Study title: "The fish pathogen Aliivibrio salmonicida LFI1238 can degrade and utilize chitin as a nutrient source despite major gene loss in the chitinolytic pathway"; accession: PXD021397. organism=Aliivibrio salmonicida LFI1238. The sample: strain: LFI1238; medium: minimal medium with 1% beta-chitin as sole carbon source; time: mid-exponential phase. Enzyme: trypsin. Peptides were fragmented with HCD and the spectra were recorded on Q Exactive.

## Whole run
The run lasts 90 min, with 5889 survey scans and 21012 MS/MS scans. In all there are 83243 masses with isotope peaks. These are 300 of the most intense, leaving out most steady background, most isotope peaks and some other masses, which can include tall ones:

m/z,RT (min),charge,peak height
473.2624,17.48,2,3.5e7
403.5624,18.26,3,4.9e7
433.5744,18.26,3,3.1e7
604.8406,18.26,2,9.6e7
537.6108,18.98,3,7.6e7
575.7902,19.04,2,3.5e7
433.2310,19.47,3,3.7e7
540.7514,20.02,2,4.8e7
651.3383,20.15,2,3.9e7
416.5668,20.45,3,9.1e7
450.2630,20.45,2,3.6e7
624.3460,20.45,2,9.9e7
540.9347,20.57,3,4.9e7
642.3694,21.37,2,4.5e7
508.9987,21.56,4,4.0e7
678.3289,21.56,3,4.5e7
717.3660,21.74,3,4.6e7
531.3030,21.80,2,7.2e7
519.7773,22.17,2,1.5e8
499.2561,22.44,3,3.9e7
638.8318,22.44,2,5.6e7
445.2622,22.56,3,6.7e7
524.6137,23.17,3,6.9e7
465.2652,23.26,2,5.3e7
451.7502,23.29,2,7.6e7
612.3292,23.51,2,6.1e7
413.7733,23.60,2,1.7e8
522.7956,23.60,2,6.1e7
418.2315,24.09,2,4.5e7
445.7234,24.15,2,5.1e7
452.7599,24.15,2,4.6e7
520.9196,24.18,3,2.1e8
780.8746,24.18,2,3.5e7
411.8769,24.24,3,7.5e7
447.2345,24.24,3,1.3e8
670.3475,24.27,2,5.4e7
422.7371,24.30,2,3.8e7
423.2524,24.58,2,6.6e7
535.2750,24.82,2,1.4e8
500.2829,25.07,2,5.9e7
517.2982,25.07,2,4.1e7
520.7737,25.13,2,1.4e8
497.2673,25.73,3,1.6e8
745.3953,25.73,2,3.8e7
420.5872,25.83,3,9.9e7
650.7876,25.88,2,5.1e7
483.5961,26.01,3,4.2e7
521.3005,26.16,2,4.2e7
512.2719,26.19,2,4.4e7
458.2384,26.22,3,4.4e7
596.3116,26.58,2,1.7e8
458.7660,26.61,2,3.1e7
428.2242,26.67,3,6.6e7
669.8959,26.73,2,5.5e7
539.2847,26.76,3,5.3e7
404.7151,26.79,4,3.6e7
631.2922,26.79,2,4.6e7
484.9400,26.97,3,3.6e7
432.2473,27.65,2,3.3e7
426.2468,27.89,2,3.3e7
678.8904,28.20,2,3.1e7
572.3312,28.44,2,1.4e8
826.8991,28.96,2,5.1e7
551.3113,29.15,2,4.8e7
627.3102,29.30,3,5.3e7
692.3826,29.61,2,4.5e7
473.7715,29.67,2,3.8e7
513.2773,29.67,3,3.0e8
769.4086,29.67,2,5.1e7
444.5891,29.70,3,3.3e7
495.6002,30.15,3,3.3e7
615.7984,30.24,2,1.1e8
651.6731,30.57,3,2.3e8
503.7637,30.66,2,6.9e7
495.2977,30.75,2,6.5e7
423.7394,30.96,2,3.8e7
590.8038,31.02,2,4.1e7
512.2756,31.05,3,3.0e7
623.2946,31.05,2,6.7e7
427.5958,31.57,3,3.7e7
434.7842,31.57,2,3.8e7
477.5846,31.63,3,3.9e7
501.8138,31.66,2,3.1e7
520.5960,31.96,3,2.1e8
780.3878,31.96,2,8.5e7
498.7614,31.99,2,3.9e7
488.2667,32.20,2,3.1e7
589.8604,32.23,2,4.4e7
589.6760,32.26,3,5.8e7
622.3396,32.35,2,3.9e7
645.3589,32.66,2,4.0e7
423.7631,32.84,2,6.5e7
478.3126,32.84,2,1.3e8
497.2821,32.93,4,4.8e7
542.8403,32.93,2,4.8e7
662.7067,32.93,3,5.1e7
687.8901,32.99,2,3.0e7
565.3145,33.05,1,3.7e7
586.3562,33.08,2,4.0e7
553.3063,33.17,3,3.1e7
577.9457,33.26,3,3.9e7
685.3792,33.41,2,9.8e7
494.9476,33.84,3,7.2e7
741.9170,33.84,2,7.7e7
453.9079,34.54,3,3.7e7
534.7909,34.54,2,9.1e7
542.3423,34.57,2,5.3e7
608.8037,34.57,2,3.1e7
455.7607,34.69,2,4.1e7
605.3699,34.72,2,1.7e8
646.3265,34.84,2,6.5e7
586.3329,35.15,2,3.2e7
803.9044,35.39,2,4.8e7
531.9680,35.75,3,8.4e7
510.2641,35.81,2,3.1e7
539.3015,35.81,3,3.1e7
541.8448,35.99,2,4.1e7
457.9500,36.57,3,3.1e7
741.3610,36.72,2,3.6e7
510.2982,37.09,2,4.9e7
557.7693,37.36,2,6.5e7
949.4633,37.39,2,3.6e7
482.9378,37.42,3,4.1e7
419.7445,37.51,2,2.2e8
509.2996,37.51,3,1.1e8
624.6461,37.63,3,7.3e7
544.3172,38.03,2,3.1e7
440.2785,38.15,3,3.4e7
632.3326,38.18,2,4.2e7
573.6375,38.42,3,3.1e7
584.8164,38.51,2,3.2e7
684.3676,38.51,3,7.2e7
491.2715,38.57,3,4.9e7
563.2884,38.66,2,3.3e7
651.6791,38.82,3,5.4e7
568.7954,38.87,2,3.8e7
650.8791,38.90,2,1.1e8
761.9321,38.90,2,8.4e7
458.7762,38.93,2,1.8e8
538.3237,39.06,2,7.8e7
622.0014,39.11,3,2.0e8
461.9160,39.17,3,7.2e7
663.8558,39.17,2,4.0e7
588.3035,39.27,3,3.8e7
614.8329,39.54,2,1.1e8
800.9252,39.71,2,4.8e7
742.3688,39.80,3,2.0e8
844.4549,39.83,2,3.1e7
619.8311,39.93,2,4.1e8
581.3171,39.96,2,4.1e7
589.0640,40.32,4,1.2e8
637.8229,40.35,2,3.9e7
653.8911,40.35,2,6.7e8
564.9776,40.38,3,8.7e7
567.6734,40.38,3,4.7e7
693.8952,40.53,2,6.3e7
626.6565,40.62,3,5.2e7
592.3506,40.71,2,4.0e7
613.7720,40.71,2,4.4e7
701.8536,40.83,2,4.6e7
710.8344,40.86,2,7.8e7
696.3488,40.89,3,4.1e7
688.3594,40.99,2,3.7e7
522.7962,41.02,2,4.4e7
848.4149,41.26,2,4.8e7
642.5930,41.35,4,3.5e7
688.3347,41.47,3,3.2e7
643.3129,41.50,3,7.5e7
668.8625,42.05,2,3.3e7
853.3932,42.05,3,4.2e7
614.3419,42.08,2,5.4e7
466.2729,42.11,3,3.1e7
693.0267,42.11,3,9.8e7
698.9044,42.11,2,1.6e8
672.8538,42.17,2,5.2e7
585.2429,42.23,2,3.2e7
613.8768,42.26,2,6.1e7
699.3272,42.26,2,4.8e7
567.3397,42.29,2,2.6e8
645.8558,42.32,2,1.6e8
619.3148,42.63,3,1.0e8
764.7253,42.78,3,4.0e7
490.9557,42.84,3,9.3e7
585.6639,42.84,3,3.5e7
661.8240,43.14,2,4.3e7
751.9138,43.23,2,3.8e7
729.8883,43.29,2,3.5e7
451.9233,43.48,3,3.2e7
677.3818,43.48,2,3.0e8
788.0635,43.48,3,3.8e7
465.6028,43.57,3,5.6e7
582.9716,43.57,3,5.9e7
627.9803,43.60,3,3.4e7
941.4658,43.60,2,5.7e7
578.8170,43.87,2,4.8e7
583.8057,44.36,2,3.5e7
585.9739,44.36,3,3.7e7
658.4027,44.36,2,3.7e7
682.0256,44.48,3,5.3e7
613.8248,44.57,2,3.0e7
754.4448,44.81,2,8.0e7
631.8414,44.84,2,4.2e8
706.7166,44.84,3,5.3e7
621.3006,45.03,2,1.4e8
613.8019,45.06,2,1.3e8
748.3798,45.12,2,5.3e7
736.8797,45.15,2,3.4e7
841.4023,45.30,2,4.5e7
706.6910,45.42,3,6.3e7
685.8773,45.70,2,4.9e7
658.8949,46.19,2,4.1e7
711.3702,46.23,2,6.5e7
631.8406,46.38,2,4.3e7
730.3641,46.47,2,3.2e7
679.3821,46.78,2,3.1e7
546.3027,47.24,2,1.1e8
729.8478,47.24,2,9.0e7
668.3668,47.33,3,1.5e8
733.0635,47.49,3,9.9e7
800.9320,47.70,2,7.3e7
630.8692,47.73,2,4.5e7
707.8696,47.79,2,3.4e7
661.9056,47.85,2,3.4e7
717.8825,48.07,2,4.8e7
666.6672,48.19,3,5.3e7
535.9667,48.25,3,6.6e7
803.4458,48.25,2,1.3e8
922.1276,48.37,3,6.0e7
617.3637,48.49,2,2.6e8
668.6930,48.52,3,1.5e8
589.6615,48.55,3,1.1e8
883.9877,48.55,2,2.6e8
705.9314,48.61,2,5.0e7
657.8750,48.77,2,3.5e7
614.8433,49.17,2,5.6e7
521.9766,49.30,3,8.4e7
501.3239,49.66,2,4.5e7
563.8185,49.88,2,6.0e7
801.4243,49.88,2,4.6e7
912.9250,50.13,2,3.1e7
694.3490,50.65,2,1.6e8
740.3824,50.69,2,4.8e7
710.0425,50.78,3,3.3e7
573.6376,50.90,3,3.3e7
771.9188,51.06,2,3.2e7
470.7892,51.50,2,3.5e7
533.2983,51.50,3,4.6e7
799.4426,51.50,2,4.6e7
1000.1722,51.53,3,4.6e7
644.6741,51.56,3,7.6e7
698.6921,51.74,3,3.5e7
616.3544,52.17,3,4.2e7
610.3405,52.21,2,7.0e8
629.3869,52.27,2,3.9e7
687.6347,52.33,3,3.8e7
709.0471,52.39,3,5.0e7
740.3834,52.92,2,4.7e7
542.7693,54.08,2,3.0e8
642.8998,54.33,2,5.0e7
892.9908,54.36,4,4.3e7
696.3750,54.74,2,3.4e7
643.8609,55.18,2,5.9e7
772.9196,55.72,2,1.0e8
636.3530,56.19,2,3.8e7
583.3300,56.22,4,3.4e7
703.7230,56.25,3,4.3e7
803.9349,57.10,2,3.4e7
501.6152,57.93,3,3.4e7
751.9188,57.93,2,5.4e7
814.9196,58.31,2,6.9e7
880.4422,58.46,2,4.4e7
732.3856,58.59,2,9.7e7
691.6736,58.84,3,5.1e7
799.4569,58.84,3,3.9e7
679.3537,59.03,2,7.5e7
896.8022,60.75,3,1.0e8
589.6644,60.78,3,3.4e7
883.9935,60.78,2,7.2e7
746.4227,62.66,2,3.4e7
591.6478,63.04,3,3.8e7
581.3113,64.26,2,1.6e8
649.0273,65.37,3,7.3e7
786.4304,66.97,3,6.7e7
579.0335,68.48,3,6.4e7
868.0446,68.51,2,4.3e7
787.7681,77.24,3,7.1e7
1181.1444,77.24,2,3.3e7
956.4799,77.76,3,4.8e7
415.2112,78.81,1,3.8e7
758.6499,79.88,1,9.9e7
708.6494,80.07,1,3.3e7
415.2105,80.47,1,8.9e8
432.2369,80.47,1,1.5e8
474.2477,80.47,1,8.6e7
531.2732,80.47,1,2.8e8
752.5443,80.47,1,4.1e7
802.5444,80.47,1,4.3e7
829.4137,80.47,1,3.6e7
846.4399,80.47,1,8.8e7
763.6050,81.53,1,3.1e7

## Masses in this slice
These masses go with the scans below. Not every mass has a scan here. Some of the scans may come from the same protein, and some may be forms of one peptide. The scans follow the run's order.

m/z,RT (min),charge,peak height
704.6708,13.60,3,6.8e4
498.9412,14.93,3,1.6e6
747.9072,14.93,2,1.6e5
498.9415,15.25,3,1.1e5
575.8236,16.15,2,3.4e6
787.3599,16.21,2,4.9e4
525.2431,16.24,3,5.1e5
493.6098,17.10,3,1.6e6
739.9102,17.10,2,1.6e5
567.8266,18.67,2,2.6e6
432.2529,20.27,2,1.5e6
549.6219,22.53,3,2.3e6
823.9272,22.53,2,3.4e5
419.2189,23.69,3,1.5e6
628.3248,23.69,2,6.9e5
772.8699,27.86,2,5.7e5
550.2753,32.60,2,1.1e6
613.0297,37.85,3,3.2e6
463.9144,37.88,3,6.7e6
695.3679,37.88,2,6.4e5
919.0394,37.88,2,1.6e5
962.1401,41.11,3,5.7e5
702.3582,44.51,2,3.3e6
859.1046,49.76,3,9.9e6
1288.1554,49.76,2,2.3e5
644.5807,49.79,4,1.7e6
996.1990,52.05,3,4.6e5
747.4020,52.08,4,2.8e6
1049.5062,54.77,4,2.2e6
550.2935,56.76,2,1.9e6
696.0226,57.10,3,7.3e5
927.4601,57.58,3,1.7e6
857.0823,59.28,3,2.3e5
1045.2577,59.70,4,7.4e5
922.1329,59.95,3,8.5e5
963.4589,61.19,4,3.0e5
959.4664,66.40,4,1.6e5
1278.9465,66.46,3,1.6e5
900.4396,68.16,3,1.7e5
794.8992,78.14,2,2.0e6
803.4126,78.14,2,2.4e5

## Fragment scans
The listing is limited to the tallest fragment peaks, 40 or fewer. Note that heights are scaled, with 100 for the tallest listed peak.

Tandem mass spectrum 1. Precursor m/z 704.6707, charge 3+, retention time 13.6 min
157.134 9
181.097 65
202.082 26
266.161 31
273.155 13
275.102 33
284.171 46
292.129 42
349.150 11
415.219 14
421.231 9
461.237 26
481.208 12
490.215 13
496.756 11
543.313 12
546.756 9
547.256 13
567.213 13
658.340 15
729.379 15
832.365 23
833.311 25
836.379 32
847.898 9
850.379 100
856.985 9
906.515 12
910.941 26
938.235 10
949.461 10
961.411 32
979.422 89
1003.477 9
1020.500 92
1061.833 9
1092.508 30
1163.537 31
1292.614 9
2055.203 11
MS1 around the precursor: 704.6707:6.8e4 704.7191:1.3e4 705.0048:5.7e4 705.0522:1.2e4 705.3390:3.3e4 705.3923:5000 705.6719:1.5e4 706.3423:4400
Putative peptide: YQGEKTEIAIEGEENHHK (confidence 0.99)
Assignments: y2 284.171; y3 421.231; y7 850.379; y8 979.422; y8^2 490.215; y9 1092.508; y9^2 546.756; y10 1163.537; y16^2 910.941; b2 292.129; b3 349.150; b7 836.379; b8 949.461; b9 1020.500; y2-H2O 266.161; y7-H2O 832.365; y8-H2O 961.411; y8-H2O^2 481.208; b2-NH3 275.102; b9-NH3 1003.477; internal TEIA 415.219; y9^2 13C 547.256

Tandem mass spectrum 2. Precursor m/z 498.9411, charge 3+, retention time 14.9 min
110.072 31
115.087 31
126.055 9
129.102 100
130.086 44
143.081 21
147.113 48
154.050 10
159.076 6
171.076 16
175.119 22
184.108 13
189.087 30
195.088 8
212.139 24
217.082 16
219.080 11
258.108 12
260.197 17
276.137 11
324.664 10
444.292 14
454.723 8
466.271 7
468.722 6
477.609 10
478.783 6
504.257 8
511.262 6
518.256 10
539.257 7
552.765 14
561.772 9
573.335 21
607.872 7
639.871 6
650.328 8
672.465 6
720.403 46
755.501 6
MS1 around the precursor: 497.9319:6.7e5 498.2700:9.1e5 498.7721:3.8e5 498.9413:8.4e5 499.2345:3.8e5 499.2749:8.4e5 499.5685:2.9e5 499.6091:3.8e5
Putative peptide: SEKGHHM[Oxidation]LVSIIK (confidence 0.99)
Assignments: y1 147.113; y2 260.197; y6 672.465; y8^2 478.783; y11^2 639.871; b2 217.082; b5 539.257; b8^2 468.722; b9^2 518.256; b10^2 561.772; y1-H2O 129.102; y1-NH3 130.086; y7-CH4SO 755.501; y11-CH4SO^2 607.872; b10-H2O^2 552.765; a2 189.087; a5 511.262; precursor-CH4SO^3 477.609; Imm-H 110.072

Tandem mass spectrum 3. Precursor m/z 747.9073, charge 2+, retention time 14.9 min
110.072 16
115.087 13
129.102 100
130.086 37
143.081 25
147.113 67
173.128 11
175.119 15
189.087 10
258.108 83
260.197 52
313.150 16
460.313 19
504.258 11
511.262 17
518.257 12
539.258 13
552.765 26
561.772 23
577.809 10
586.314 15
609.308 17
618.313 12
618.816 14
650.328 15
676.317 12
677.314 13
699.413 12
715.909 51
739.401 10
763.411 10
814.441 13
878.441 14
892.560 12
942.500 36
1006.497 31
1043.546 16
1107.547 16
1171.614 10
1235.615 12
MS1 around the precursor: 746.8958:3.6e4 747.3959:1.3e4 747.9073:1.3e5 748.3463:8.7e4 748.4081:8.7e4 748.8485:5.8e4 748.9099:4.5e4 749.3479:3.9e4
Same neutral mass as scan 2, at another charge and at about the same time. Recurring here: scan 2's b5, b9^2, b10^2, y1 and y2.
Putative peptide: SEKGHHM[Oxidation]LVSIIK (confidence 0.99)
Assignments: y1 147.113; y2 260.197; y4 460.313; b5 539.258; b6 676.317; b9^2 518.257; b10^2 561.772; b11 1235.615; b11^2 618.313; y1-H2O 129.102; y1-NH3 130.086; y8-CH4SO 892.560; b10-H2O^2 552.765; b11-H2O^2 609.308; a2 189.087; a5 511.262; precursor-CH4SO^2 715.909; precursor-NH3^2 739.401; Imm-H 110.072; b11^2 13C 618.816
Likely also present: AADMTGADIEAM[Oxidation]KR [z=2] - b2 143.081; y1 175.119; b3 258.108; y5 650.328; y6 763.411; y7 878.441; y9 1006.497; y10 1107.547

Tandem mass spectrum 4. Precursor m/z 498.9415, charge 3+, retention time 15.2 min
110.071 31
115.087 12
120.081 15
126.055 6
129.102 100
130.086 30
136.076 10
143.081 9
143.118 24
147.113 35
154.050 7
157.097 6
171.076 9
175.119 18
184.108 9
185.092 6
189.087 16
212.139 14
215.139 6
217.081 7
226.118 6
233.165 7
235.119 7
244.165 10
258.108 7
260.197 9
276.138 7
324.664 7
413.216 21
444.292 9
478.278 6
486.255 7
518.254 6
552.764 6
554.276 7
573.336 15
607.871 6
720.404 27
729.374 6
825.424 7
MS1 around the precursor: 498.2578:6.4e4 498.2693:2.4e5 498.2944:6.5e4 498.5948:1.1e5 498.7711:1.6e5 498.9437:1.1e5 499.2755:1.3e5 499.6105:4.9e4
The same precursor as scan 2 and at about the same time. Shared peaks include scan 2's b2, b9^2, y1 and y2.
Putative peptide: SEKGHHM[Oxidation]LVSIIK (confidence 0.90)
Assignments: y1 147.113; y2 260.197; b2 217.081; b9^2 518.254; y1-H2O 129.102; y1-NH3 130.086; b10-H2O^2 552.764; a2 189.087; Imm-H 110.071

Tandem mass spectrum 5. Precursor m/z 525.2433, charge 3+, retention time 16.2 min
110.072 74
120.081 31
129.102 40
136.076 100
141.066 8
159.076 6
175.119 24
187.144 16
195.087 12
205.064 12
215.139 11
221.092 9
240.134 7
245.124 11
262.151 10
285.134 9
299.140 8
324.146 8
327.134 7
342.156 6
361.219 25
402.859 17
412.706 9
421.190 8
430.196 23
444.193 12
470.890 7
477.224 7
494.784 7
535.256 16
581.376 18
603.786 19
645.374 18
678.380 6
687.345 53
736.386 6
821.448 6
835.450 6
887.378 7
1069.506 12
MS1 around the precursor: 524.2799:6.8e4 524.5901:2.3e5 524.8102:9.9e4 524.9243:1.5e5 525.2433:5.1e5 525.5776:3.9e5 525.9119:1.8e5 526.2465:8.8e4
Putative peptide: YGFHGTSHYYVSR (confidence 0.99)
Assignments: y1 175.119; y2 262.151; y3 361.219; y5 687.345; y6^2 412.706; y9 1069.506; y9^2 535.256; y10^2 603.786; y10^3 402.859; y12^3 470.890; b2 221.092; b8 887.378; b8^2 444.193; y2-NH3 245.124; internal GT-H2O 141.066; internal GT 159.076; internal HG 195.087; internal FH 285.134; internal YY-CO 299.140; internal YY 327.134; internal GFH 342.156; Imm-H 110.072; Imm-F 120.081; Imm-Y 136.076

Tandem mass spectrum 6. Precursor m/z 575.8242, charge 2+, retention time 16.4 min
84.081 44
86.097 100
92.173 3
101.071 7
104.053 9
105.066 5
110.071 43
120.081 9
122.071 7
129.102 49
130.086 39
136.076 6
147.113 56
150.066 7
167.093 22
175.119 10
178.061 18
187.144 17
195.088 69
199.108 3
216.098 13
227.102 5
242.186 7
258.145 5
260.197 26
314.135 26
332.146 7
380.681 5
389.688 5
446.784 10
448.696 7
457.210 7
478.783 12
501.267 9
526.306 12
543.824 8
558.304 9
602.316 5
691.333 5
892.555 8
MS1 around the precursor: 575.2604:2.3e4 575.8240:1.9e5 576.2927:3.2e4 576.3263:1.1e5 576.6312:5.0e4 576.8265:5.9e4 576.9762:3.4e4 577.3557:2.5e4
Against scan 3, the neutral mass is about 344.17 Da lighter. Shared peaks include that scan's y1 and y2. Moved by the same mass, divided by the ion's charge: scan 3's b5 to 195.088 (b2 here), b6 to 332.146 (b3 here), b10^2 to 389.688 (b7^2 here).
Putative peptide: GHHM[Oxidation]LVSIIK (confidence 0.99)
Assignments: y1 147.113; y2 260.197; y8^2 478.783; b2 195.088; b3 332.146; b6 691.333; b7^2 389.688; y1-H2O 129.102; y1-NH3 130.086; y2-H2O 242.186; y8-CH4SO 892.555; y8-CH4SO^2 446.784; b3-H2O 314.135; b7-H2O^2 380.681; a2 167.093; precursor-CH4SO^2 543.824; Imm-K-NH3 84.081; Imm-L/I 86.097; Imm-M 104.053; Imm-H 110.071

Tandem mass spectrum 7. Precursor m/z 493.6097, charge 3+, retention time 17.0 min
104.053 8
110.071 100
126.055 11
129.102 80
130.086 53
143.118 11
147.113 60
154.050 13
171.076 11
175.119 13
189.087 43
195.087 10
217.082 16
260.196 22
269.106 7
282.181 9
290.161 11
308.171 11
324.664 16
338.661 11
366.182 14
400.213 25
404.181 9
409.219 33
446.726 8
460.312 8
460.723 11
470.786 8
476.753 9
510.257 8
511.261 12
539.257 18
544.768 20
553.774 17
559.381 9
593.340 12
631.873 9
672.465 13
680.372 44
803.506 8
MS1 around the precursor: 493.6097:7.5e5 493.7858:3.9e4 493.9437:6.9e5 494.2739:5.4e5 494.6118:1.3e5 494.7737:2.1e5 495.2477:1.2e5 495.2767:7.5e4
Compared with scan 3, the neutral mass is about 15.99 Da lighter. Recurring here: that scan's b5, y1, y2 and y4. Shifted by that mass, divided by the ion's charge: that scan's b9^2 to 510.257, b10^2 to 553.774.
Putative peptide: SEKGHHMLVSIIK (confidence 0.99)
Assignments: y1 147.113; y2 260.196; y4 460.312; y5 559.381; y6 672.465; y7 803.506; y8^2 470.786; y11^2 631.873; b2 217.082; b5 539.257; b6^2 338.661; b7^2 404.181; b8^2 460.723; b9^2 510.257; b10^2 553.774; y1-H2O 129.102; y1-NH3 130.086; b10-H2O^2 544.768; a2 189.087; a5 511.261; internal GH 195.087; internal HM 269.106; Imm-M 104.053; Imm-H 110.071

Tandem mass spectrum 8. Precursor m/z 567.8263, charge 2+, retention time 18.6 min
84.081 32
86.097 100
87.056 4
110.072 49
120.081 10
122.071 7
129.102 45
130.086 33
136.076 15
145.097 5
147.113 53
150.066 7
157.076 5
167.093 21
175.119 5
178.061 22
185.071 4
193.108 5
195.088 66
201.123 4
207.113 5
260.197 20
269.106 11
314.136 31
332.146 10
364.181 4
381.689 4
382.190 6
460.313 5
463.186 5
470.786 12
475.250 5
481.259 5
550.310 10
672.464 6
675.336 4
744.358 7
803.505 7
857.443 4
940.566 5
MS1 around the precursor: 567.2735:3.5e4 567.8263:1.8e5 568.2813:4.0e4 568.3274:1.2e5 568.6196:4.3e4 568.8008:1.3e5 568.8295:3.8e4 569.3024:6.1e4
Relative to scan 6, the neutral mass is about 16.00 Da lighter. Recurring here: scan 6's b2, b3, y1 and y2. Shifted by that mass, divided by the ion's charge: scan 6's b6 to 675.336, b7^2 to 381.689, y8^2 to 470.786.
Putative peptide: GHHMLVSIIK (confidence 0.99)
Assignments: y1 147.113; y2 260.197; y4 460.313; y6 672.464; y7 803.505; y8 940.566; y8^2 470.786; b2 195.088; b3 332.146; b4 463.186; b6 675.336; b7^2 381.689; y1-H2O 129.102; y1-NH3 130.086; b3-H2O 314.136; b7-H2O 744.358; b8-H2O 857.443; a2 167.093; internal SI 201.123; internal HM 269.106; internal HML 382.190; internal HMLV 481.259; Imm-K-NH3 84.081; Imm-L/I 86.097; Imm-H 110.072

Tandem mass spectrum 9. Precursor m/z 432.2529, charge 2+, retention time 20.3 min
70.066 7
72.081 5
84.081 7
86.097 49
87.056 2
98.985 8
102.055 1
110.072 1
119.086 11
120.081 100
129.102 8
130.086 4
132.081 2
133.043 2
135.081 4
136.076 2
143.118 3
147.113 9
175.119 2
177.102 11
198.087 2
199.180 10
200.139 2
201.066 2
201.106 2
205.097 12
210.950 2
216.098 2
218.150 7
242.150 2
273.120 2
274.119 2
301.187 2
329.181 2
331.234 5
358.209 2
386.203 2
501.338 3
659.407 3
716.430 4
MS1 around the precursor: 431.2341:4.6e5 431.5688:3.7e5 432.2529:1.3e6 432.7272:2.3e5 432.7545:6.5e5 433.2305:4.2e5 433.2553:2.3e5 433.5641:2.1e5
Putative peptide: FGSAGIIAK (confidence 0.99)
Assignments: y1 147.113; y2 218.150; y3 331.234; y5 501.338; y7 659.407; y8 716.430; b2 205.097; y1-H2O 129.102; y1-NH3 130.086; y2-H2O 200.139; b3-H2O 274.119; a2 177.102; internal GSA-H2O 198.087; internal GSA 216.098; internal AGI 242.150; internal GSAG 273.120; internal SAGI 329.181; Imm-K-NH3 84.081; Imm-L/I 86.097; Imm-F 120.081

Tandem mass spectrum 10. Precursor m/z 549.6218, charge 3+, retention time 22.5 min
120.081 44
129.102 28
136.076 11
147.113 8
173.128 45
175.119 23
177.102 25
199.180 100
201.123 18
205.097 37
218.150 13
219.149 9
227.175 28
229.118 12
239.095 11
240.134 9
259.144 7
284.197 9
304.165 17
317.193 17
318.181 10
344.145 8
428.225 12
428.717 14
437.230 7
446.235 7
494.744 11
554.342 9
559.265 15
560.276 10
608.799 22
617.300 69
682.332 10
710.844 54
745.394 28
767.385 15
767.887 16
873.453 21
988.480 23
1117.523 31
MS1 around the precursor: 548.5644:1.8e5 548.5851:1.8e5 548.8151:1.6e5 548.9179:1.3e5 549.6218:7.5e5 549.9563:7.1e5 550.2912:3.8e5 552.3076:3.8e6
Putative peptide: ILGFVEDQKGNEAAR (confidence 0.99)
Assignments: y1 175.119; y3 317.193; y4 446.235; y5 560.276; y6 617.300; y7 745.394; y8 873.453; y8^2 437.230; y9 988.480; y9^2 494.744; y10 1117.523; y10^2 559.265; y11^2 608.799; y12^2 682.332; y13^2 710.844; y14^2 767.385; b2 227.175; b3 284.197; y4-H2O 428.225; y8-NH3^2 428.717; a2 199.180; internal GF-CO 177.102; internal VE-CO 201.123; internal GF 205.097; internal VE 229.118; internal GFV 304.165; internal LGF 318.181; internal VED 344.145; Imm-F 120.081; y14^2 13C 767.887

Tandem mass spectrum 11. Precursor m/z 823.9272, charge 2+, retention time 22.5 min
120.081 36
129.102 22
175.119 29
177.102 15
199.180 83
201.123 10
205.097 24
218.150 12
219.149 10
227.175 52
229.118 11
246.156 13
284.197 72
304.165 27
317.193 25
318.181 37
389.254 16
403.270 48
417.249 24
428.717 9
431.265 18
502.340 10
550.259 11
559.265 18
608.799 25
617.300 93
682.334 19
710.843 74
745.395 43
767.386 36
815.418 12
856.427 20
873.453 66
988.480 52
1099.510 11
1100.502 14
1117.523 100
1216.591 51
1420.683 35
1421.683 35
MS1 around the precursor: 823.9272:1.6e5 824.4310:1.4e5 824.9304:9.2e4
Same neutral mass as scan 10, at another charge and at about the same time. The peaks in common include scan 10's y8, y9, y10, y10^2, y11^2, y12^2, y13^2 and y14^2.
Putative peptide: ILGFVEDQKGNEAAR (confidence 0.99)
Assignments: y1 175.119; y2 246.156; y3 317.193; y6 617.300; y7 745.395; y8 873.453; y9 988.480; y10 1117.523; y10^2 559.265; y11 1216.591; y11^2 608.799; y12^2 682.334; y13 1420.683; y13^2 710.843; y14^2 767.386; b2 227.175; b3 284.197; b4 431.265; y8-NH3 856.427; y8-NH3^2 428.717; y10-H2O 1099.510; y10-NH3 1100.502; y10-H2O^2 550.259; a2 199.180; a4 403.270; precursor-NH3^2 815.418; internal GF-CO 177.102; internal VE-CO 201.123; internal GF 205.097; internal VE 229.118; internal GFV 304.165; internal LGF 318.181; internal LGFV 417.249; Imm-F 120.081; y13 13C 1421.683

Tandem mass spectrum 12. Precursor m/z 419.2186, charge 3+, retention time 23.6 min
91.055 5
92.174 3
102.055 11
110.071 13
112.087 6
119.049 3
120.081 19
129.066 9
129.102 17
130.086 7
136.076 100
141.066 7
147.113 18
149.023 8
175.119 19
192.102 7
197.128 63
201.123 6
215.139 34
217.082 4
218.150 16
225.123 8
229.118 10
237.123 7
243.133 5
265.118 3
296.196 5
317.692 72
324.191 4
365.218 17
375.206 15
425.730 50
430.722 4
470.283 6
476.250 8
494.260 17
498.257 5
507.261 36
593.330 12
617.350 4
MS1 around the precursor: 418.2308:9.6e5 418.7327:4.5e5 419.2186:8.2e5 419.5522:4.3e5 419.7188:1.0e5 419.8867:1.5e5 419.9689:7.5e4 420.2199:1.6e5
Putative peptide: ELYTDFGVRR (confidence 0.99)
Assignments: y1 175.119; y5^2 317.692; y6^2 375.206; y7^2 425.730; y8^2 507.261; b2 243.133; y4-NH3 470.283; y5-NH3 617.350; y8-H2O^2 498.257; b2-H2O 225.123; a1 102.055; a2 215.139; internal TD 217.082; internal YT-CO 237.123; internal YT 265.118; Imm-R-NH3 112.087; Imm-F 120.081; Imm-Y 136.076

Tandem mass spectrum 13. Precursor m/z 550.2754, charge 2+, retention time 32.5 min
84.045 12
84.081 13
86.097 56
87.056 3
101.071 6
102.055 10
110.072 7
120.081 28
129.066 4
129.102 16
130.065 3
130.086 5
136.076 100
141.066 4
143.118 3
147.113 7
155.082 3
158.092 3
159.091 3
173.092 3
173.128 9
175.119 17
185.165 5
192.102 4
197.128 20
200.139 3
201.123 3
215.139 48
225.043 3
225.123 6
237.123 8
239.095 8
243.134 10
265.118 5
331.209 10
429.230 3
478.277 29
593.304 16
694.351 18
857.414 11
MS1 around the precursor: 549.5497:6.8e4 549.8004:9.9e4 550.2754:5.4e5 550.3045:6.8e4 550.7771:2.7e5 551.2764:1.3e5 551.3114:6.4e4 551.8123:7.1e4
Putative peptide: ELYTDFGVR (confidence 0.99)
Assignments: y1 175.119; y3 331.209; y4 478.277; y5 593.304; y6 694.351; y7 857.414; b2 243.134; y1-NH3 158.092; b2-H2O 225.123; a1 102.055; a2 215.139; internal YT-CO 237.123; internal YT 265.118; Imm-E-H2O 84.045; Imm-L/I 86.097; Imm-F 120.081; Imm-Y 136.076

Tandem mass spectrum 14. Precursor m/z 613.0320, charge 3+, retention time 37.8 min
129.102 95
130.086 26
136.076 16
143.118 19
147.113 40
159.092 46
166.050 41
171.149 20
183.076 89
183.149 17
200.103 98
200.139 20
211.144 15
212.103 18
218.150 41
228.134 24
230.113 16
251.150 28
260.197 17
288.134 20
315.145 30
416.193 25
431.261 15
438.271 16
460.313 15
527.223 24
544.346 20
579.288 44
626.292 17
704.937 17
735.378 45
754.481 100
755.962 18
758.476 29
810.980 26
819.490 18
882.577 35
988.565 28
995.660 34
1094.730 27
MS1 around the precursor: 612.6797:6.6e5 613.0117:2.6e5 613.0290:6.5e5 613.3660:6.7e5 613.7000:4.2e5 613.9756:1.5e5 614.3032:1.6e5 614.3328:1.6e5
Putative peptide: AQQTWQVIKPILNVAK (confidence 0.90)
Assignments: y1 147.113; y2 218.150; y4 431.261; y5 544.346; y7 754.481; y8 882.577; y9 995.660; y10 1094.730; y12^2 704.937; y14^2 819.490; b2 200.103; y1-H2O 129.102; y1-NH3 130.086; y2-H2O 200.139; y14-NH3^2 810.980; b2-NH3 183.076; internal PI-CO 183.149; internal PI 211.144; internal QT-H2O 212.103; internal QV 228.134; internal QT 230.113; internal TW 288.134; internal WQ 315.145; internal QTW 416.193; internal PILN 438.271; Imm-W 159.092

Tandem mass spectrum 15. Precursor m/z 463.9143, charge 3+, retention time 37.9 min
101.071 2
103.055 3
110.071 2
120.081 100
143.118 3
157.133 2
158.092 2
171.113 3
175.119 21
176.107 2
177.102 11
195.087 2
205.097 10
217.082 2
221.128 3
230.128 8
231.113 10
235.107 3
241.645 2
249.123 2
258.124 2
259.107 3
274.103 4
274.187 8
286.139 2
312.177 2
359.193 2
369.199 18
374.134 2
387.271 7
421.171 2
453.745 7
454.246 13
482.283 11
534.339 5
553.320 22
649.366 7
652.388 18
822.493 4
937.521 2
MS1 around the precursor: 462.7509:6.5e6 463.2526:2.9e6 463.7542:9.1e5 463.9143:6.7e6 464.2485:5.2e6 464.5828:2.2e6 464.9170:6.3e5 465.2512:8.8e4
Putative peptide: FGFTDGIVAIGHR (confidence 0.99)
Assignments: y1 175.119; y2 312.177; y3 369.199; y4 482.283; y4^2 241.645; y5 553.320; y6 652.388; y8 822.493; y9 937.521; b2 205.097; y1-NH3 158.092; a2 177.102; internal GI-CO 143.118; internal GI 171.113; internal GH 195.087; internal TD 217.082; internal FT-CO 221.128; internal FT-H2O 231.113; internal FT 249.123; internal TDG 274.103; internal DGI 286.139; internal GFTD 421.171; Imm-H 110.071; Imm-F 120.081

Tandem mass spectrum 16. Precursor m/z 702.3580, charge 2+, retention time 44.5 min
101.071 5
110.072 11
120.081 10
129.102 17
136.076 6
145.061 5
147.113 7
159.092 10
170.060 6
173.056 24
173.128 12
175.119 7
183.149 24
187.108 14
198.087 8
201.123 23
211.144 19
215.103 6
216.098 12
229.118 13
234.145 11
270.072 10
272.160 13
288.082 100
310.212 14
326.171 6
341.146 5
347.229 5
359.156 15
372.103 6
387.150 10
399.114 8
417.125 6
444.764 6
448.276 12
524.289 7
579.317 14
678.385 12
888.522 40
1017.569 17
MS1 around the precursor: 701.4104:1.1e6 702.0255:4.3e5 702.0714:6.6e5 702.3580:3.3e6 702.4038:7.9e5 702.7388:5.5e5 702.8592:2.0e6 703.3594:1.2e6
Putative peptide: DGDVEPIVMTLSK (confidence 0.99)
Assignments: y1 147.113; y2 234.145; y3 347.229; y4 448.276; y5 579.317; y6 678.385; y8 888.522; y8^2 444.764; y9 1017.569; b2 173.056; b3 288.082; b4 387.150; y1-H2O 129.102; b3-H2O 270.072; a2 145.061; a4 359.156; internal LS-CO 173.128; internal PI-CO 183.149; internal DV-CO 187.108; internal LS 201.123; internal PI 211.144; internal DV 215.103; internal VE 229.118; internal PIV 310.212; internal VEP 326.171

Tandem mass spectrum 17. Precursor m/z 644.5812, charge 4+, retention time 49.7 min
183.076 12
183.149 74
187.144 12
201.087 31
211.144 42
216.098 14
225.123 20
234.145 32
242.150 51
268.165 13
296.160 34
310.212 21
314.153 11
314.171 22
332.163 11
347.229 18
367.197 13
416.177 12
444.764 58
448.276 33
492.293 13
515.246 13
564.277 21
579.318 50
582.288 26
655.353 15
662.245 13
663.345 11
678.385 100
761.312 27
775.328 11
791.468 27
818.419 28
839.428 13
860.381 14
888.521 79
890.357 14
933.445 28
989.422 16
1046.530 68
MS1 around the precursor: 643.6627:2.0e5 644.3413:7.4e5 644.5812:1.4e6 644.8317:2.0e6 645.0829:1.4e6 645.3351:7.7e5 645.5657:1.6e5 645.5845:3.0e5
Compared with scan 16, this peptide measures about 1171.59 Da heavier. The peaks in common include that scan's y2, y3, y4, y5, y6, y8 and y8^2.
Putative peptide: EALANTVVDMKDGDVEPIVMTLSK (confidence 0.90)
Assignments: y2 234.145; y3 347.229; y4 448.276; y5 579.318; y6 678.385; y7 791.468; y8 888.521; y8^2 444.764; b2 201.087; b3 314.171; b2-H2O 183.076; b3-H2O 296.160; b4-H2O 367.197; b6-H2O 582.288; internal PI-CO 183.149; internal PI 211.144; internal NT 216.098; internal PIV 310.212; internal VMT-H2O 314.153; internal VMT 332.163; internal KDGD 416.177

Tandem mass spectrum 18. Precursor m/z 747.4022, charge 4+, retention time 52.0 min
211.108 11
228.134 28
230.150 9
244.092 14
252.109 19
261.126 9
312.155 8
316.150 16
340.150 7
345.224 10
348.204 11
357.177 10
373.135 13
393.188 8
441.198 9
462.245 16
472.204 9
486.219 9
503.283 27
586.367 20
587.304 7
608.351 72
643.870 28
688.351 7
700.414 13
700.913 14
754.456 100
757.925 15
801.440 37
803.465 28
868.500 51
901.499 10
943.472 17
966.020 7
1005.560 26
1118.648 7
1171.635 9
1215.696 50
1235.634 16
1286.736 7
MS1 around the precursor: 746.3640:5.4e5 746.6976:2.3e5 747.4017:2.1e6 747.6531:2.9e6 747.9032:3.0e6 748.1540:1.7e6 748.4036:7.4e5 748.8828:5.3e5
Putative peptide: INEEVTKEIESLSDLAPLHNPAGAIGIR (confidence 0.99)
Assignments: y3 345.224; y6 586.367; y8 754.456; y9 868.500; y10 1005.560; y10^2 503.283; y11 1118.648; y12 1215.696; y12^2 608.351; y13 1286.736; y13^2 643.870; y14^2 700.414; y15^2 757.925; y16^2 801.440; y18^2 901.499; y19^2 966.020; b2 228.134; b3 357.177; b4 486.219; b8 943.472; b2-NH3 211.108; b3-NH3 340.150; internal TK 230.150; internal NE 244.092; internal HN 252.109; internal LSD 316.150; internal PLH 348.204; internal NEE 373.135; internal PLHN 462.245; internal NEEV 472.204; y14^2 13C 700.913

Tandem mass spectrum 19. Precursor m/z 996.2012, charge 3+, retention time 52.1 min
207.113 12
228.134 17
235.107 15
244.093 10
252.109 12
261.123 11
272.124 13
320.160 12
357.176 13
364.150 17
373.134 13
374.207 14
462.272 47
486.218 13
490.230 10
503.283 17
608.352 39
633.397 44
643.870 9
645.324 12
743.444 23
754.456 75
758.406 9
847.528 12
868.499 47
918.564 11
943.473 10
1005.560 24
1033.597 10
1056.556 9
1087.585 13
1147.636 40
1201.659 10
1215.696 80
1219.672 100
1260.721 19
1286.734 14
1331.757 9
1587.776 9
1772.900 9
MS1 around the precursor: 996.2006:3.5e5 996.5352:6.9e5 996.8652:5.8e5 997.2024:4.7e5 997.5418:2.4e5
Same neutral mass as scan 18, in a different charge state and at about the same time. Shared peaks include scan 18's y8, y9, y10, y10^2, y12, y12^2, y13 and y13^2.
Putative peptide: INEEVTKEIESLSDLAPLHNPAGAIGIR (confidence 0.90)
Assignments: y8 754.456; y9 868.499; y10 1005.560; y10^2 503.283; y12 1215.696; y12^2 608.352; y13 1286.734; y13^2 643.870; y23^2 1201.659; b2 228.134; b3 357.176; b4 486.218; b8 943.473; b9 1056.556; b14 1587.776; internal NE 244.093; internal HN 252.109; internal NEE 373.134

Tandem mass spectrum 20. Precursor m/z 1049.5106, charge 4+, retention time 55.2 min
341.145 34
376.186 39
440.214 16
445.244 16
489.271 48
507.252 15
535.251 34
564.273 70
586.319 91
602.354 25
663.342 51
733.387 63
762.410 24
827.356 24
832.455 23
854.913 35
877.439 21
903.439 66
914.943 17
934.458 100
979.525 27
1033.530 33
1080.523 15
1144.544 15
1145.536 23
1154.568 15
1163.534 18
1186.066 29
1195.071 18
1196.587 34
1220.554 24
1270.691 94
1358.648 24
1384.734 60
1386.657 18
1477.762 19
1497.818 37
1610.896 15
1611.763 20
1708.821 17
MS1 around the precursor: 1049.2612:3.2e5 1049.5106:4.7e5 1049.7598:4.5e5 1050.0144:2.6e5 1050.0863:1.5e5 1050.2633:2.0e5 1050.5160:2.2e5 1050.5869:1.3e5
Putative peptide: NTKGELIDQITSDFHLM[Oxidation]EAQTPPPAGDYEFVFPENVK with an M+1 precursor (confidence 0.90)
Assignments: y4 489.271; y5 586.319; y6 733.387; y7 832.455; y8 979.525; y11 1386.657; y14 1611.763; y15 1708.821; y15^2 854.913; y16^2 903.439; b19^2 1080.523; b20^2 1144.544; b21^2 1195.071; b21-H2O^2 1186.066; internal PEN 341.145; internal EFV 376.186; internal PENV 440.214; internal PPPAGD 535.251

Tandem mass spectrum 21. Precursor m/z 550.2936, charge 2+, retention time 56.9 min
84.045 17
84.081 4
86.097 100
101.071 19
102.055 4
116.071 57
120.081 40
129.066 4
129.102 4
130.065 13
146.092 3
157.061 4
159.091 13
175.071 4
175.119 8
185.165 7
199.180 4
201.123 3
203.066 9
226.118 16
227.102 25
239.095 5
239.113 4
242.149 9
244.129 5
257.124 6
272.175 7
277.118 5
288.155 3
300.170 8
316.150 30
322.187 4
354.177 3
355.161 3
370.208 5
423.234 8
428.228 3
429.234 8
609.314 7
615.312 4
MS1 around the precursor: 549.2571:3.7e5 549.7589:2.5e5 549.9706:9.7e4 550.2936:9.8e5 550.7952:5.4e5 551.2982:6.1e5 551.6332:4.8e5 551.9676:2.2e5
Putative peptide: SDLLWLQQP (confidence 0.99)
Assignments: y1 116.071; y2 244.129; b2 203.066; b3 316.150; b4 429.234; b5 615.312; y2-H2O 226.118; y2-NH3 227.102; y3-H2O 354.177; y3-NH3 355.161; a2 175.071; a3 288.155; internal LQ 242.149; internal QQ 257.124; internal LW-CO 272.175; internal LW 300.170; internal LQQ 370.208; internal WLQ 428.228; Imm-Q-NH3 84.045; Imm-L/I 86.097; Imm-Q 101.071; Imm-W 159.091

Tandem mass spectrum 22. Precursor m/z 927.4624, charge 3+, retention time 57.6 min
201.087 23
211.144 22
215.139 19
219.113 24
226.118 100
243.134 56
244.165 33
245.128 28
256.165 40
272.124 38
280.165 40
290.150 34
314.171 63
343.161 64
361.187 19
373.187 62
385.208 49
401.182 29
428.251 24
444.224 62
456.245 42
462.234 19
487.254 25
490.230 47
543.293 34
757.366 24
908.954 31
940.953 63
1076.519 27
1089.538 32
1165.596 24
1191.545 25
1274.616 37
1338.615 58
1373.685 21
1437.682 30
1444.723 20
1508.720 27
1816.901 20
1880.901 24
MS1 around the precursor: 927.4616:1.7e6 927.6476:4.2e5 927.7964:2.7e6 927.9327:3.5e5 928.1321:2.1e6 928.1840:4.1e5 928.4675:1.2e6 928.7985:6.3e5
Putative peptide: AAIEAFPSLPQFAVFDTAFHQTM[Oxidation]PK (confidence 0.99)
Assignments: y2 244.165; y6 757.366; y9 1076.519; y10 1191.545; y11 1338.615; y12 1437.682; y13 1508.720; y16 1880.901; y16^2 940.953; y19^2 1089.538; b3 256.165; b4 385.208; b5 456.245; y11-CH4SO 1274.616; y12-CH4SO 1373.685; y13-CH4SO 1444.723; y16-CH4SO 1816.901; y16-CH4SO^2 908.954; a5 428.251; internal AIE 314.171; internal PQF 373.187; internal PQFA 444.224; internal PQFAV 543.293

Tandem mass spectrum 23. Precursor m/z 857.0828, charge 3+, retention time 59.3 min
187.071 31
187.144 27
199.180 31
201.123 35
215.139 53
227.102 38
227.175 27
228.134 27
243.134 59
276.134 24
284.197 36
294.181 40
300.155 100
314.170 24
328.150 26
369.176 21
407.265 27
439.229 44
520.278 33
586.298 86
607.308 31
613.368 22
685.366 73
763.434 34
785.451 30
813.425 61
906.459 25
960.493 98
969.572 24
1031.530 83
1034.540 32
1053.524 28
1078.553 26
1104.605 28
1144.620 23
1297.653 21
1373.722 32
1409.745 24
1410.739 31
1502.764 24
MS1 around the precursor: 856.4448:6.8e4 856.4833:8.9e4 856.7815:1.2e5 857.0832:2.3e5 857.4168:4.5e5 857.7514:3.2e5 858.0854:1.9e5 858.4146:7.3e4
Putative peptide: GILEAMEEGHEGATLAFQVFTYR (confidence 0.90)
Assignments: y3 439.229; y4 586.298; y5 685.366; y6 813.425; y7 960.493; y8 1031.530; y9 1144.620; y12 1373.722; y13 1502.764; b3 284.197; internal LEA 314.170
Likely also present: LGELSPETAFILDKFGLESPEFK [z=3] - y2 294.181; b3 300.155; y4 520.278; y5 607.308; y8 906.459; y9 1053.524

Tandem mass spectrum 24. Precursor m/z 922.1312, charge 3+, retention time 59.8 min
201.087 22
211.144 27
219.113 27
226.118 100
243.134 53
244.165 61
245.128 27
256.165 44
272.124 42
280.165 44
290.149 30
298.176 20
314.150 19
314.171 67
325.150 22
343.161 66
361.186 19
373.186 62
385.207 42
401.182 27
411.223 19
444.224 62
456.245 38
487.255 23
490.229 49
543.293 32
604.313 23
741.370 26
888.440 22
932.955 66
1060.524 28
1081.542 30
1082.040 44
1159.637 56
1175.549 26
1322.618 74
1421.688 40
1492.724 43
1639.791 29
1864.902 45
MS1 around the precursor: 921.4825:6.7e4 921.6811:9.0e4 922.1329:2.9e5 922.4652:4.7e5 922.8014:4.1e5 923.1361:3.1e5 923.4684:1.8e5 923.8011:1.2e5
Compared with scan 22, the neutral mass is about 15.99 Da lighter. The peaks in common include that scan's b3, b4, b5 and y2. Shifted by that mass: scan 22's y6 to 741.370, y9 to 1060.524, y10 to 1175.549, y11 to 1322.618, y12 to 1421.688.
Putative peptide: AAIEAFPSLPQFAVFDTAFHQTMPK (confidence 0.99)
Assignments: y2 244.165; y5 604.313; y6 741.370; y7 888.440; y9 1060.524; y10 1175.549; y11 1322.618; y12 1421.688; y13 1492.724; y14 1639.791; y16 1864.902; y16^2 932.955; y19^2 1081.542; b3 256.165; b4 385.207; b5 456.245; internal PSL-H2O 280.165; internal PSL 298.176; internal AIE 314.171; internal PQF 373.186; internal PQFA 444.224; internal PQFAV 543.293; y19^2 13C 1082.040

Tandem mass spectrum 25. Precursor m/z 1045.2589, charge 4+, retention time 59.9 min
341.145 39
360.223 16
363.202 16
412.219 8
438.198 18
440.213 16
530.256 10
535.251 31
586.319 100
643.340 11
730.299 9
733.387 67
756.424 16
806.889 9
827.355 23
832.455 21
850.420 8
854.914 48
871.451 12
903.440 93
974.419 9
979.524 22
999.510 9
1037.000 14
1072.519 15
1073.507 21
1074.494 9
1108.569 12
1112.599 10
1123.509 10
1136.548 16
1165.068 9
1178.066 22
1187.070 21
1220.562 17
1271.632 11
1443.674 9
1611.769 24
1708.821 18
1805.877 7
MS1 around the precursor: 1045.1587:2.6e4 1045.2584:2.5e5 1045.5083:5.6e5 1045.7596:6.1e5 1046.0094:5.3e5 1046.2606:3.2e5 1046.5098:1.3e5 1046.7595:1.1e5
Putative peptide: NTKGELIDQITSDFHLMEAQTPPPAGDYEFVFPENVK (confidence 0.99)
Assignments: y3 360.223; y5 586.319; y6 733.387; y7 832.455; y8 979.524; y9 1108.569; y10 1271.632; y12 1443.674; y14 1611.769; y15 1708.821; y15^2 854.914; y16 1805.877; y16^2 903.440; b5 530.256; b6 643.340; b7 756.424; b8 871.451; b9 999.510; b10 1112.599; b15^2 850.420; b18^2 1037.000; b19^2 1072.519; b20^2 1136.548; b21^2 1187.070; b21-H2O^2 1178.066; internal PEN 341.145; internal PPPA 363.202; internal PPAGD 438.198; internal PENV 440.213; internal PPPAGD 535.251

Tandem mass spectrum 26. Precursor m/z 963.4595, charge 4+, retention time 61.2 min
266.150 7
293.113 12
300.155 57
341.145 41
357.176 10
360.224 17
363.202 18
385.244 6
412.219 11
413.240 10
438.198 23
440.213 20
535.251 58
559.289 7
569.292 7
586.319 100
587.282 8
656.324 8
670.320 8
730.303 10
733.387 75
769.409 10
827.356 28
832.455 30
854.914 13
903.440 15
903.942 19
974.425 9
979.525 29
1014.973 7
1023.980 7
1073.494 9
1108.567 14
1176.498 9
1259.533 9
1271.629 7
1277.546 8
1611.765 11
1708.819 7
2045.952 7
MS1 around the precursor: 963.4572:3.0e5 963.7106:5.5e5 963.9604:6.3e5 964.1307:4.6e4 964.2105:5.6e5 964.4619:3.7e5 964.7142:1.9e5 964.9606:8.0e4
Compared with scan 25, this peptide measures about 327.20 Da lighter. The peaks in common include that scan's y7, y8, y9, y10, y14, y15, y15^2 and y16^2.
Putative peptide: GELIDQITSDFHLM[Oxidation]EAQTPPPAGDYEFVFPENVK (confidence 0.90)
Assignments: y3 360.224; y5 586.319; y6 733.387; y7 832.455; y8 979.525; y9 1108.567; y10 1271.629; y14 1611.765; y15 1708.819; y15^2 854.914; y16^2 903.440; b3 300.155; b4 413.240; b6 656.324; b7 769.409; b18 2045.952; y5-NH3 569.292; a4 385.244; internal PPA 266.150; internal YE 293.113; internal PEN 341.145; internal IDQ 357.176; internal PPPA 363.202; internal PPAGD 438.198; internal PENV 440.213; internal PPPAGD 535.251; y16^2 13C 903.942

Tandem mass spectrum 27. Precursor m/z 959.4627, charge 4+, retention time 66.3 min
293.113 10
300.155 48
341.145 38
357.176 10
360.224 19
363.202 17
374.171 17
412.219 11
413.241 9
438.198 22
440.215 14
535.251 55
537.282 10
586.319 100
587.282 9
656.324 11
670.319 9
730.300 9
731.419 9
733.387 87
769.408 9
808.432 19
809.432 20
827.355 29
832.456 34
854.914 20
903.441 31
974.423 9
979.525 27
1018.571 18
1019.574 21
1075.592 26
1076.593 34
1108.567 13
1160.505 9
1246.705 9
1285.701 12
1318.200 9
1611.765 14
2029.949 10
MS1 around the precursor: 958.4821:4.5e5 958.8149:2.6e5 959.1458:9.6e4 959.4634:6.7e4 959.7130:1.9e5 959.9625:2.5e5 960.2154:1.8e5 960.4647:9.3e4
Against scan 26, the neutral mass is about 15.99 Da lighter. Shared peaks include that scan's y5, y6, y7, y8, y9, y14, y15^2 and y16^2. Moved by the same mass: that scan's b18 to 2029.949.
Putative peptide: GELIDQITSDFHLMEAQTPPPAGDYEFVFPENVK (confidence 0.90)
Assignments: y3 360.224; y5 586.319; y6 733.387; y7 832.456; y8 979.525; y9 1108.567; y14 1611.765; y15^2 854.914; y16^2 903.441; b3 300.155; b4 413.241; b6 656.324; b7 769.408; b18 2029.949; internal YE 293.113; internal PEN 341.145; internal IDQ 357.176; internal PPPA 363.202; internal FPE 374.171; internal PPAGD 438.198; internal PENV 440.215; internal PPPAGD 535.251

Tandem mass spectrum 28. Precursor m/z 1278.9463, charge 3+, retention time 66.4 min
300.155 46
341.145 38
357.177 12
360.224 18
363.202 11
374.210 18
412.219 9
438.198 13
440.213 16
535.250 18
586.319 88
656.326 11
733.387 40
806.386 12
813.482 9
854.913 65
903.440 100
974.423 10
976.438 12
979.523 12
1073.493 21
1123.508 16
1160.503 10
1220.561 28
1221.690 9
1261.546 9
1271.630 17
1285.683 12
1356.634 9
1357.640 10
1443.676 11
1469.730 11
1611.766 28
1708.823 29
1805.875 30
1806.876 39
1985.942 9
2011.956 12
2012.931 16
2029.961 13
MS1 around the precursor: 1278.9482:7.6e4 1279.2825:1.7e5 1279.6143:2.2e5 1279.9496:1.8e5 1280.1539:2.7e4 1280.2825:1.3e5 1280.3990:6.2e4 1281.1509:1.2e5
Same neutral mass as scan 27, in a different charge state and at about the same time. The peaks in common include scan 27's b18, y3, y5, y6, y8, y14, y15^2 and y16^2.
Putative peptide: GELIDQITSDFHLMEAQTPPPAGDYEFVFPENVK (confidence 0.90)
Assignments: y3 360.224; y5 586.319; y6 733.387; y8 979.523; y10 1271.630; y12 1443.676; y14 1611.766; y14^2 806.386; y15 1708.823; y15^2 854.913; y16 1805.875; y16^2 903.440; b3 300.155; b6 656.326; b12 1356.634; b13 1469.730; b18 2029.961; b18-H2O 2011.956; b18-NH3 2012.931; internal PEN 341.145; internal IDQ 357.177; internal PPPA 363.202; internal PPAGD 438.198; internal PENV 440.213; internal PPPAGD 535.250; b12 13C 1357.640; y16 13C 1806.876

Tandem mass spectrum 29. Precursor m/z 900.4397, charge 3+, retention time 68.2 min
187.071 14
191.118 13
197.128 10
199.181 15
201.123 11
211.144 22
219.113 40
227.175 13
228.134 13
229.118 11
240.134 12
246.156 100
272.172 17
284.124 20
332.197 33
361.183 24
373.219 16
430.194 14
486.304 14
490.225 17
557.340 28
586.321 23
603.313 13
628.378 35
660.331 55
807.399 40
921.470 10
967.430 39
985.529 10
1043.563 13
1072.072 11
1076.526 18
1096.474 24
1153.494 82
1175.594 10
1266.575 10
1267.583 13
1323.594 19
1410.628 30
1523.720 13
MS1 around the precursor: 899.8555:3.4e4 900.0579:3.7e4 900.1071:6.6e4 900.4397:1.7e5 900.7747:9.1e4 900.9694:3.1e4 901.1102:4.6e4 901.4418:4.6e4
Putative peptide: FAIIDSVSGDAVLSGLGEC[Carbamidomethyl]FGLEDAR with an M+1 precursor (confidence 0.99)
Assignments: y2 246.156; y3 361.183; y4 490.225; y5 603.313; y6 660.331; y7 807.399; y8 967.430; y9 1096.474; y10 1153.494; y11 1266.575; y12 1323.594; y13 1410.628; y14 1523.720; b2 219.113; b3 332.197; b11 1076.526; b12 1175.594; a2 191.118; internal DA 187.071; internal II-CO 199.181; internal LS 201.123; internal II 227.175; internal GLG 228.134; internal ID 229.118; y11 13C 1267.583

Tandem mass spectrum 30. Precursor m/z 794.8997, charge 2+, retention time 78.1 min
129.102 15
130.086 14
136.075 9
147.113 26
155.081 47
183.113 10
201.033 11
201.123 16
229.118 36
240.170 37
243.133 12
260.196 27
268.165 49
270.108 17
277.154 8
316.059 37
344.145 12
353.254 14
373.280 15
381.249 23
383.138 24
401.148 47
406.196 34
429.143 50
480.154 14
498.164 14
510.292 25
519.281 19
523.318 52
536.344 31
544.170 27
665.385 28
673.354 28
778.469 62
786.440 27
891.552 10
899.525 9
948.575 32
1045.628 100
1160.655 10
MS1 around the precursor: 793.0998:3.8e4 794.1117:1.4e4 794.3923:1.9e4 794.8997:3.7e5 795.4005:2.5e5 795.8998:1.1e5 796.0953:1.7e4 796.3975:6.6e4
Putative peptide: C[Pyro-carbamidomethyl]GDLDPGIIEYLLK (confidence 0.75)
Assignments: y1 147.113; y2 260.196; y3 373.280; y4 536.344; y5 665.385; y6 778.469; y7 891.552; y8 948.575; y9 1045.628; y9^2 523.318; y10 1160.655; b2 201.033; b3 316.059; b4 429.143; b5 544.170; y1-H2O 129.102; y1-NH3 130.086; a4 401.148; internal PG 155.081; internal DL-CO 201.123; internal DL 229.118; internal IE 243.133; internal PGI 268.165; internal DPG 270.108; internal YL 277.154; internal DLD 344.145; internal PGII 381.249; internal IEY 406.196; internal PGIIE 510.292; internal IIEY 519.281; internal PGIIEY 673.354; Imm-Y 136.075

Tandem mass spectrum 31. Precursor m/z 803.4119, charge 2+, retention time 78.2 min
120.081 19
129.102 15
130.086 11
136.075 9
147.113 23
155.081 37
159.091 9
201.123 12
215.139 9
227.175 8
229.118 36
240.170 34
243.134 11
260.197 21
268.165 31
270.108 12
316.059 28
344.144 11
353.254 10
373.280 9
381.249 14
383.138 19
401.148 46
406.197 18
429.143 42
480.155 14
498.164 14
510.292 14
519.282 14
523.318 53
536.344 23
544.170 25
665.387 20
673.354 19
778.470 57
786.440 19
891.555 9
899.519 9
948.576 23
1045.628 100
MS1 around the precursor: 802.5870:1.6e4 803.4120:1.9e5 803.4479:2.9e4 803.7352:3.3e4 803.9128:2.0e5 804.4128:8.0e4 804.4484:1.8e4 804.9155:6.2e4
Putative peptide: C[Carbamidomethyl]GDLDPGIIEYLLK (confidence 0.99)
Assignments: y1 147.113; y2 260.197; y3 373.280; y4 536.344; y5 665.387; y6 778.470; y7 891.555; y8 948.576; y9 1045.628; y9^2 523.318; y1-H2O 129.102; y1-NH3 130.086; internal PGI 268.165; internal DPG 270.108; internal DLD 344.144; internal PGII 381.249; internal IEY 406.197; internal PGIIE 510.292; internal IIEY 519.282; internal PGIIEY 673.354; Imm-Y 136.075

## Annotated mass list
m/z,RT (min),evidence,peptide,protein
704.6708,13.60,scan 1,YQGEKTEIAIEGEENHHK,ackA
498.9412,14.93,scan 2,SEKGHHM[Oxidation]LVSIIK,gbpA
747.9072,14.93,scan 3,SEKGHHM[Oxidation]LVSIIK,gbpA
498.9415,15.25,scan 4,SEKGHHM[Oxidation]LVSIIK,gbpA
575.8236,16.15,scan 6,GHHM[Oxidation]LVSIIK,gbpA
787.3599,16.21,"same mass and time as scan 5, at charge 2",YGFHGTSHYYVSR,ackA
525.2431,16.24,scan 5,YGFHGTSHYYVSR,ackA
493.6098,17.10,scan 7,SEKGHHMLVSIIK,gbpA
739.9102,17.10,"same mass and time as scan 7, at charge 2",SEKGHHMLVSIIK,gbpA
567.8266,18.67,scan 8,GHHMLVSIIK,gbpA
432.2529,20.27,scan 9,FGSAGIIAK,ackA
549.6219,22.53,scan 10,ILGFVEDQKGNEAAR,ackA
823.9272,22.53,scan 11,ILGFVEDQKGNEAAR,ackA
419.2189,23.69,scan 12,ELYTDFGVRR,ackA
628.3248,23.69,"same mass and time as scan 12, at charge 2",ELYTDFGVRR,ackA
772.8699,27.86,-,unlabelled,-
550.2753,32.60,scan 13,ELYTDFGVR,ackA
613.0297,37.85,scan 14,AQQTWQVIKPILNVAK,Phosphohistidine phosphatase SixA (B6EII0)
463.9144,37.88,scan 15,FGFTDGIVAIGHR,ackA
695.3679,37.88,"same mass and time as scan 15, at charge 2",FGFTDGIVAIGHR,ackA
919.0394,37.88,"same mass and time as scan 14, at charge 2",AQQTWQVIKPILNVAK,Phosphohistidine phosphatase SixA (B6EII0)
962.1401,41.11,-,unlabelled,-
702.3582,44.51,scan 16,DGDVEPIVMTLSK,gbpA
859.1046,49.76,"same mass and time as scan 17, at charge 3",EALANTVVDMKDGDVEPIVMTLSK,gbpA
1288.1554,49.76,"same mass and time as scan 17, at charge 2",EALANTVVDMKDGDVEPIVMTLSK,gbpA
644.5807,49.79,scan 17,EALANTVVDMKDGDVEPIVMTLSK,gbpA
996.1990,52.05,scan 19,INEEVTKEIESLSDLAPLHNPAGAIGIR,ackA
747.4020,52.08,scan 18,INEEVTKEIESLSDLAPLHNPAGAIGIR,ackA
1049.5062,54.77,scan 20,NTKGELIDQITSDFHLM[Oxidation]EAQTPPPAGDYEFVFPENVK with an M+1 precursor,gbpA
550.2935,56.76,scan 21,SDLLWLQQP,Phosphohistidine phosphatase SixA (B6EII0)
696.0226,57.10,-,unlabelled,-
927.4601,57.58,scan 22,AAIEAFPSLPQFAVFDTAFHQTM[Oxidation]PK,ackA
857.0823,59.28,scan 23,GILEAMEEGHEGATLAFQVFTYR,ackA
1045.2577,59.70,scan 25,NTKGELIDQITSDFHLMEAQTPPPAGDYEFVFPENVK,gbpA
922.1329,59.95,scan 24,AAIEAFPSLPQFAVFDTAFHQTMPK,ackA
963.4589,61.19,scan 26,GELIDQITSDFHLM[Oxidation]EAQTPPPAGDYEFVFPENVK,gbpA
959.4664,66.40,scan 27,GELIDQITSDFHLMEAQTPPPAGDYEFVFPENVK,gbpA
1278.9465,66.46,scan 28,GELIDQITSDFHLMEAQTPPPAGDYEFVFPENVK,gbpA
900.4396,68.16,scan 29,FAIIDSVSGDAVLSGLGEC[Carbamidomethyl]FGLEDAR with an M+1 precursor,ackA
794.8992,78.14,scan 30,C[Pyro-carbamidomethyl]GDLDPGIIEYLLK (uncertain),"ackA, if the peptide is right"
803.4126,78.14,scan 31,C[Carbamidomethyl]GDLDPGIIEYLLK,ackA

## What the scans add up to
- Scans 1, 5, 9, 10, 11, 12, 13, 15, 18, 19, 22, 23, 24, 29 and 31: 12 peptides of Acetate kinase (ackA, B6ESI8). These scans cover residues 42-67, 72-89, 102-114, 128-180, 190-212, 265-278, 308-330 and 371-394 of its 421 residues. Scan 30 may belong here too.
- Scans 2, 3, 4, 6, 7, 8, 16, 17, 20, 25, 26, 27 and 28: 6 peptides of GlcNAc-binding protein A (gbpA, B6EQB6). These scans cover residues 366-439 of its 491 residues.
- Scans 14 and 21: 2 peptides of Phosphohistidine phosphatase SixA (VSAL_I2165, B6EII0). These scans cover residues 57-72 and 148-156 of its 156 residues.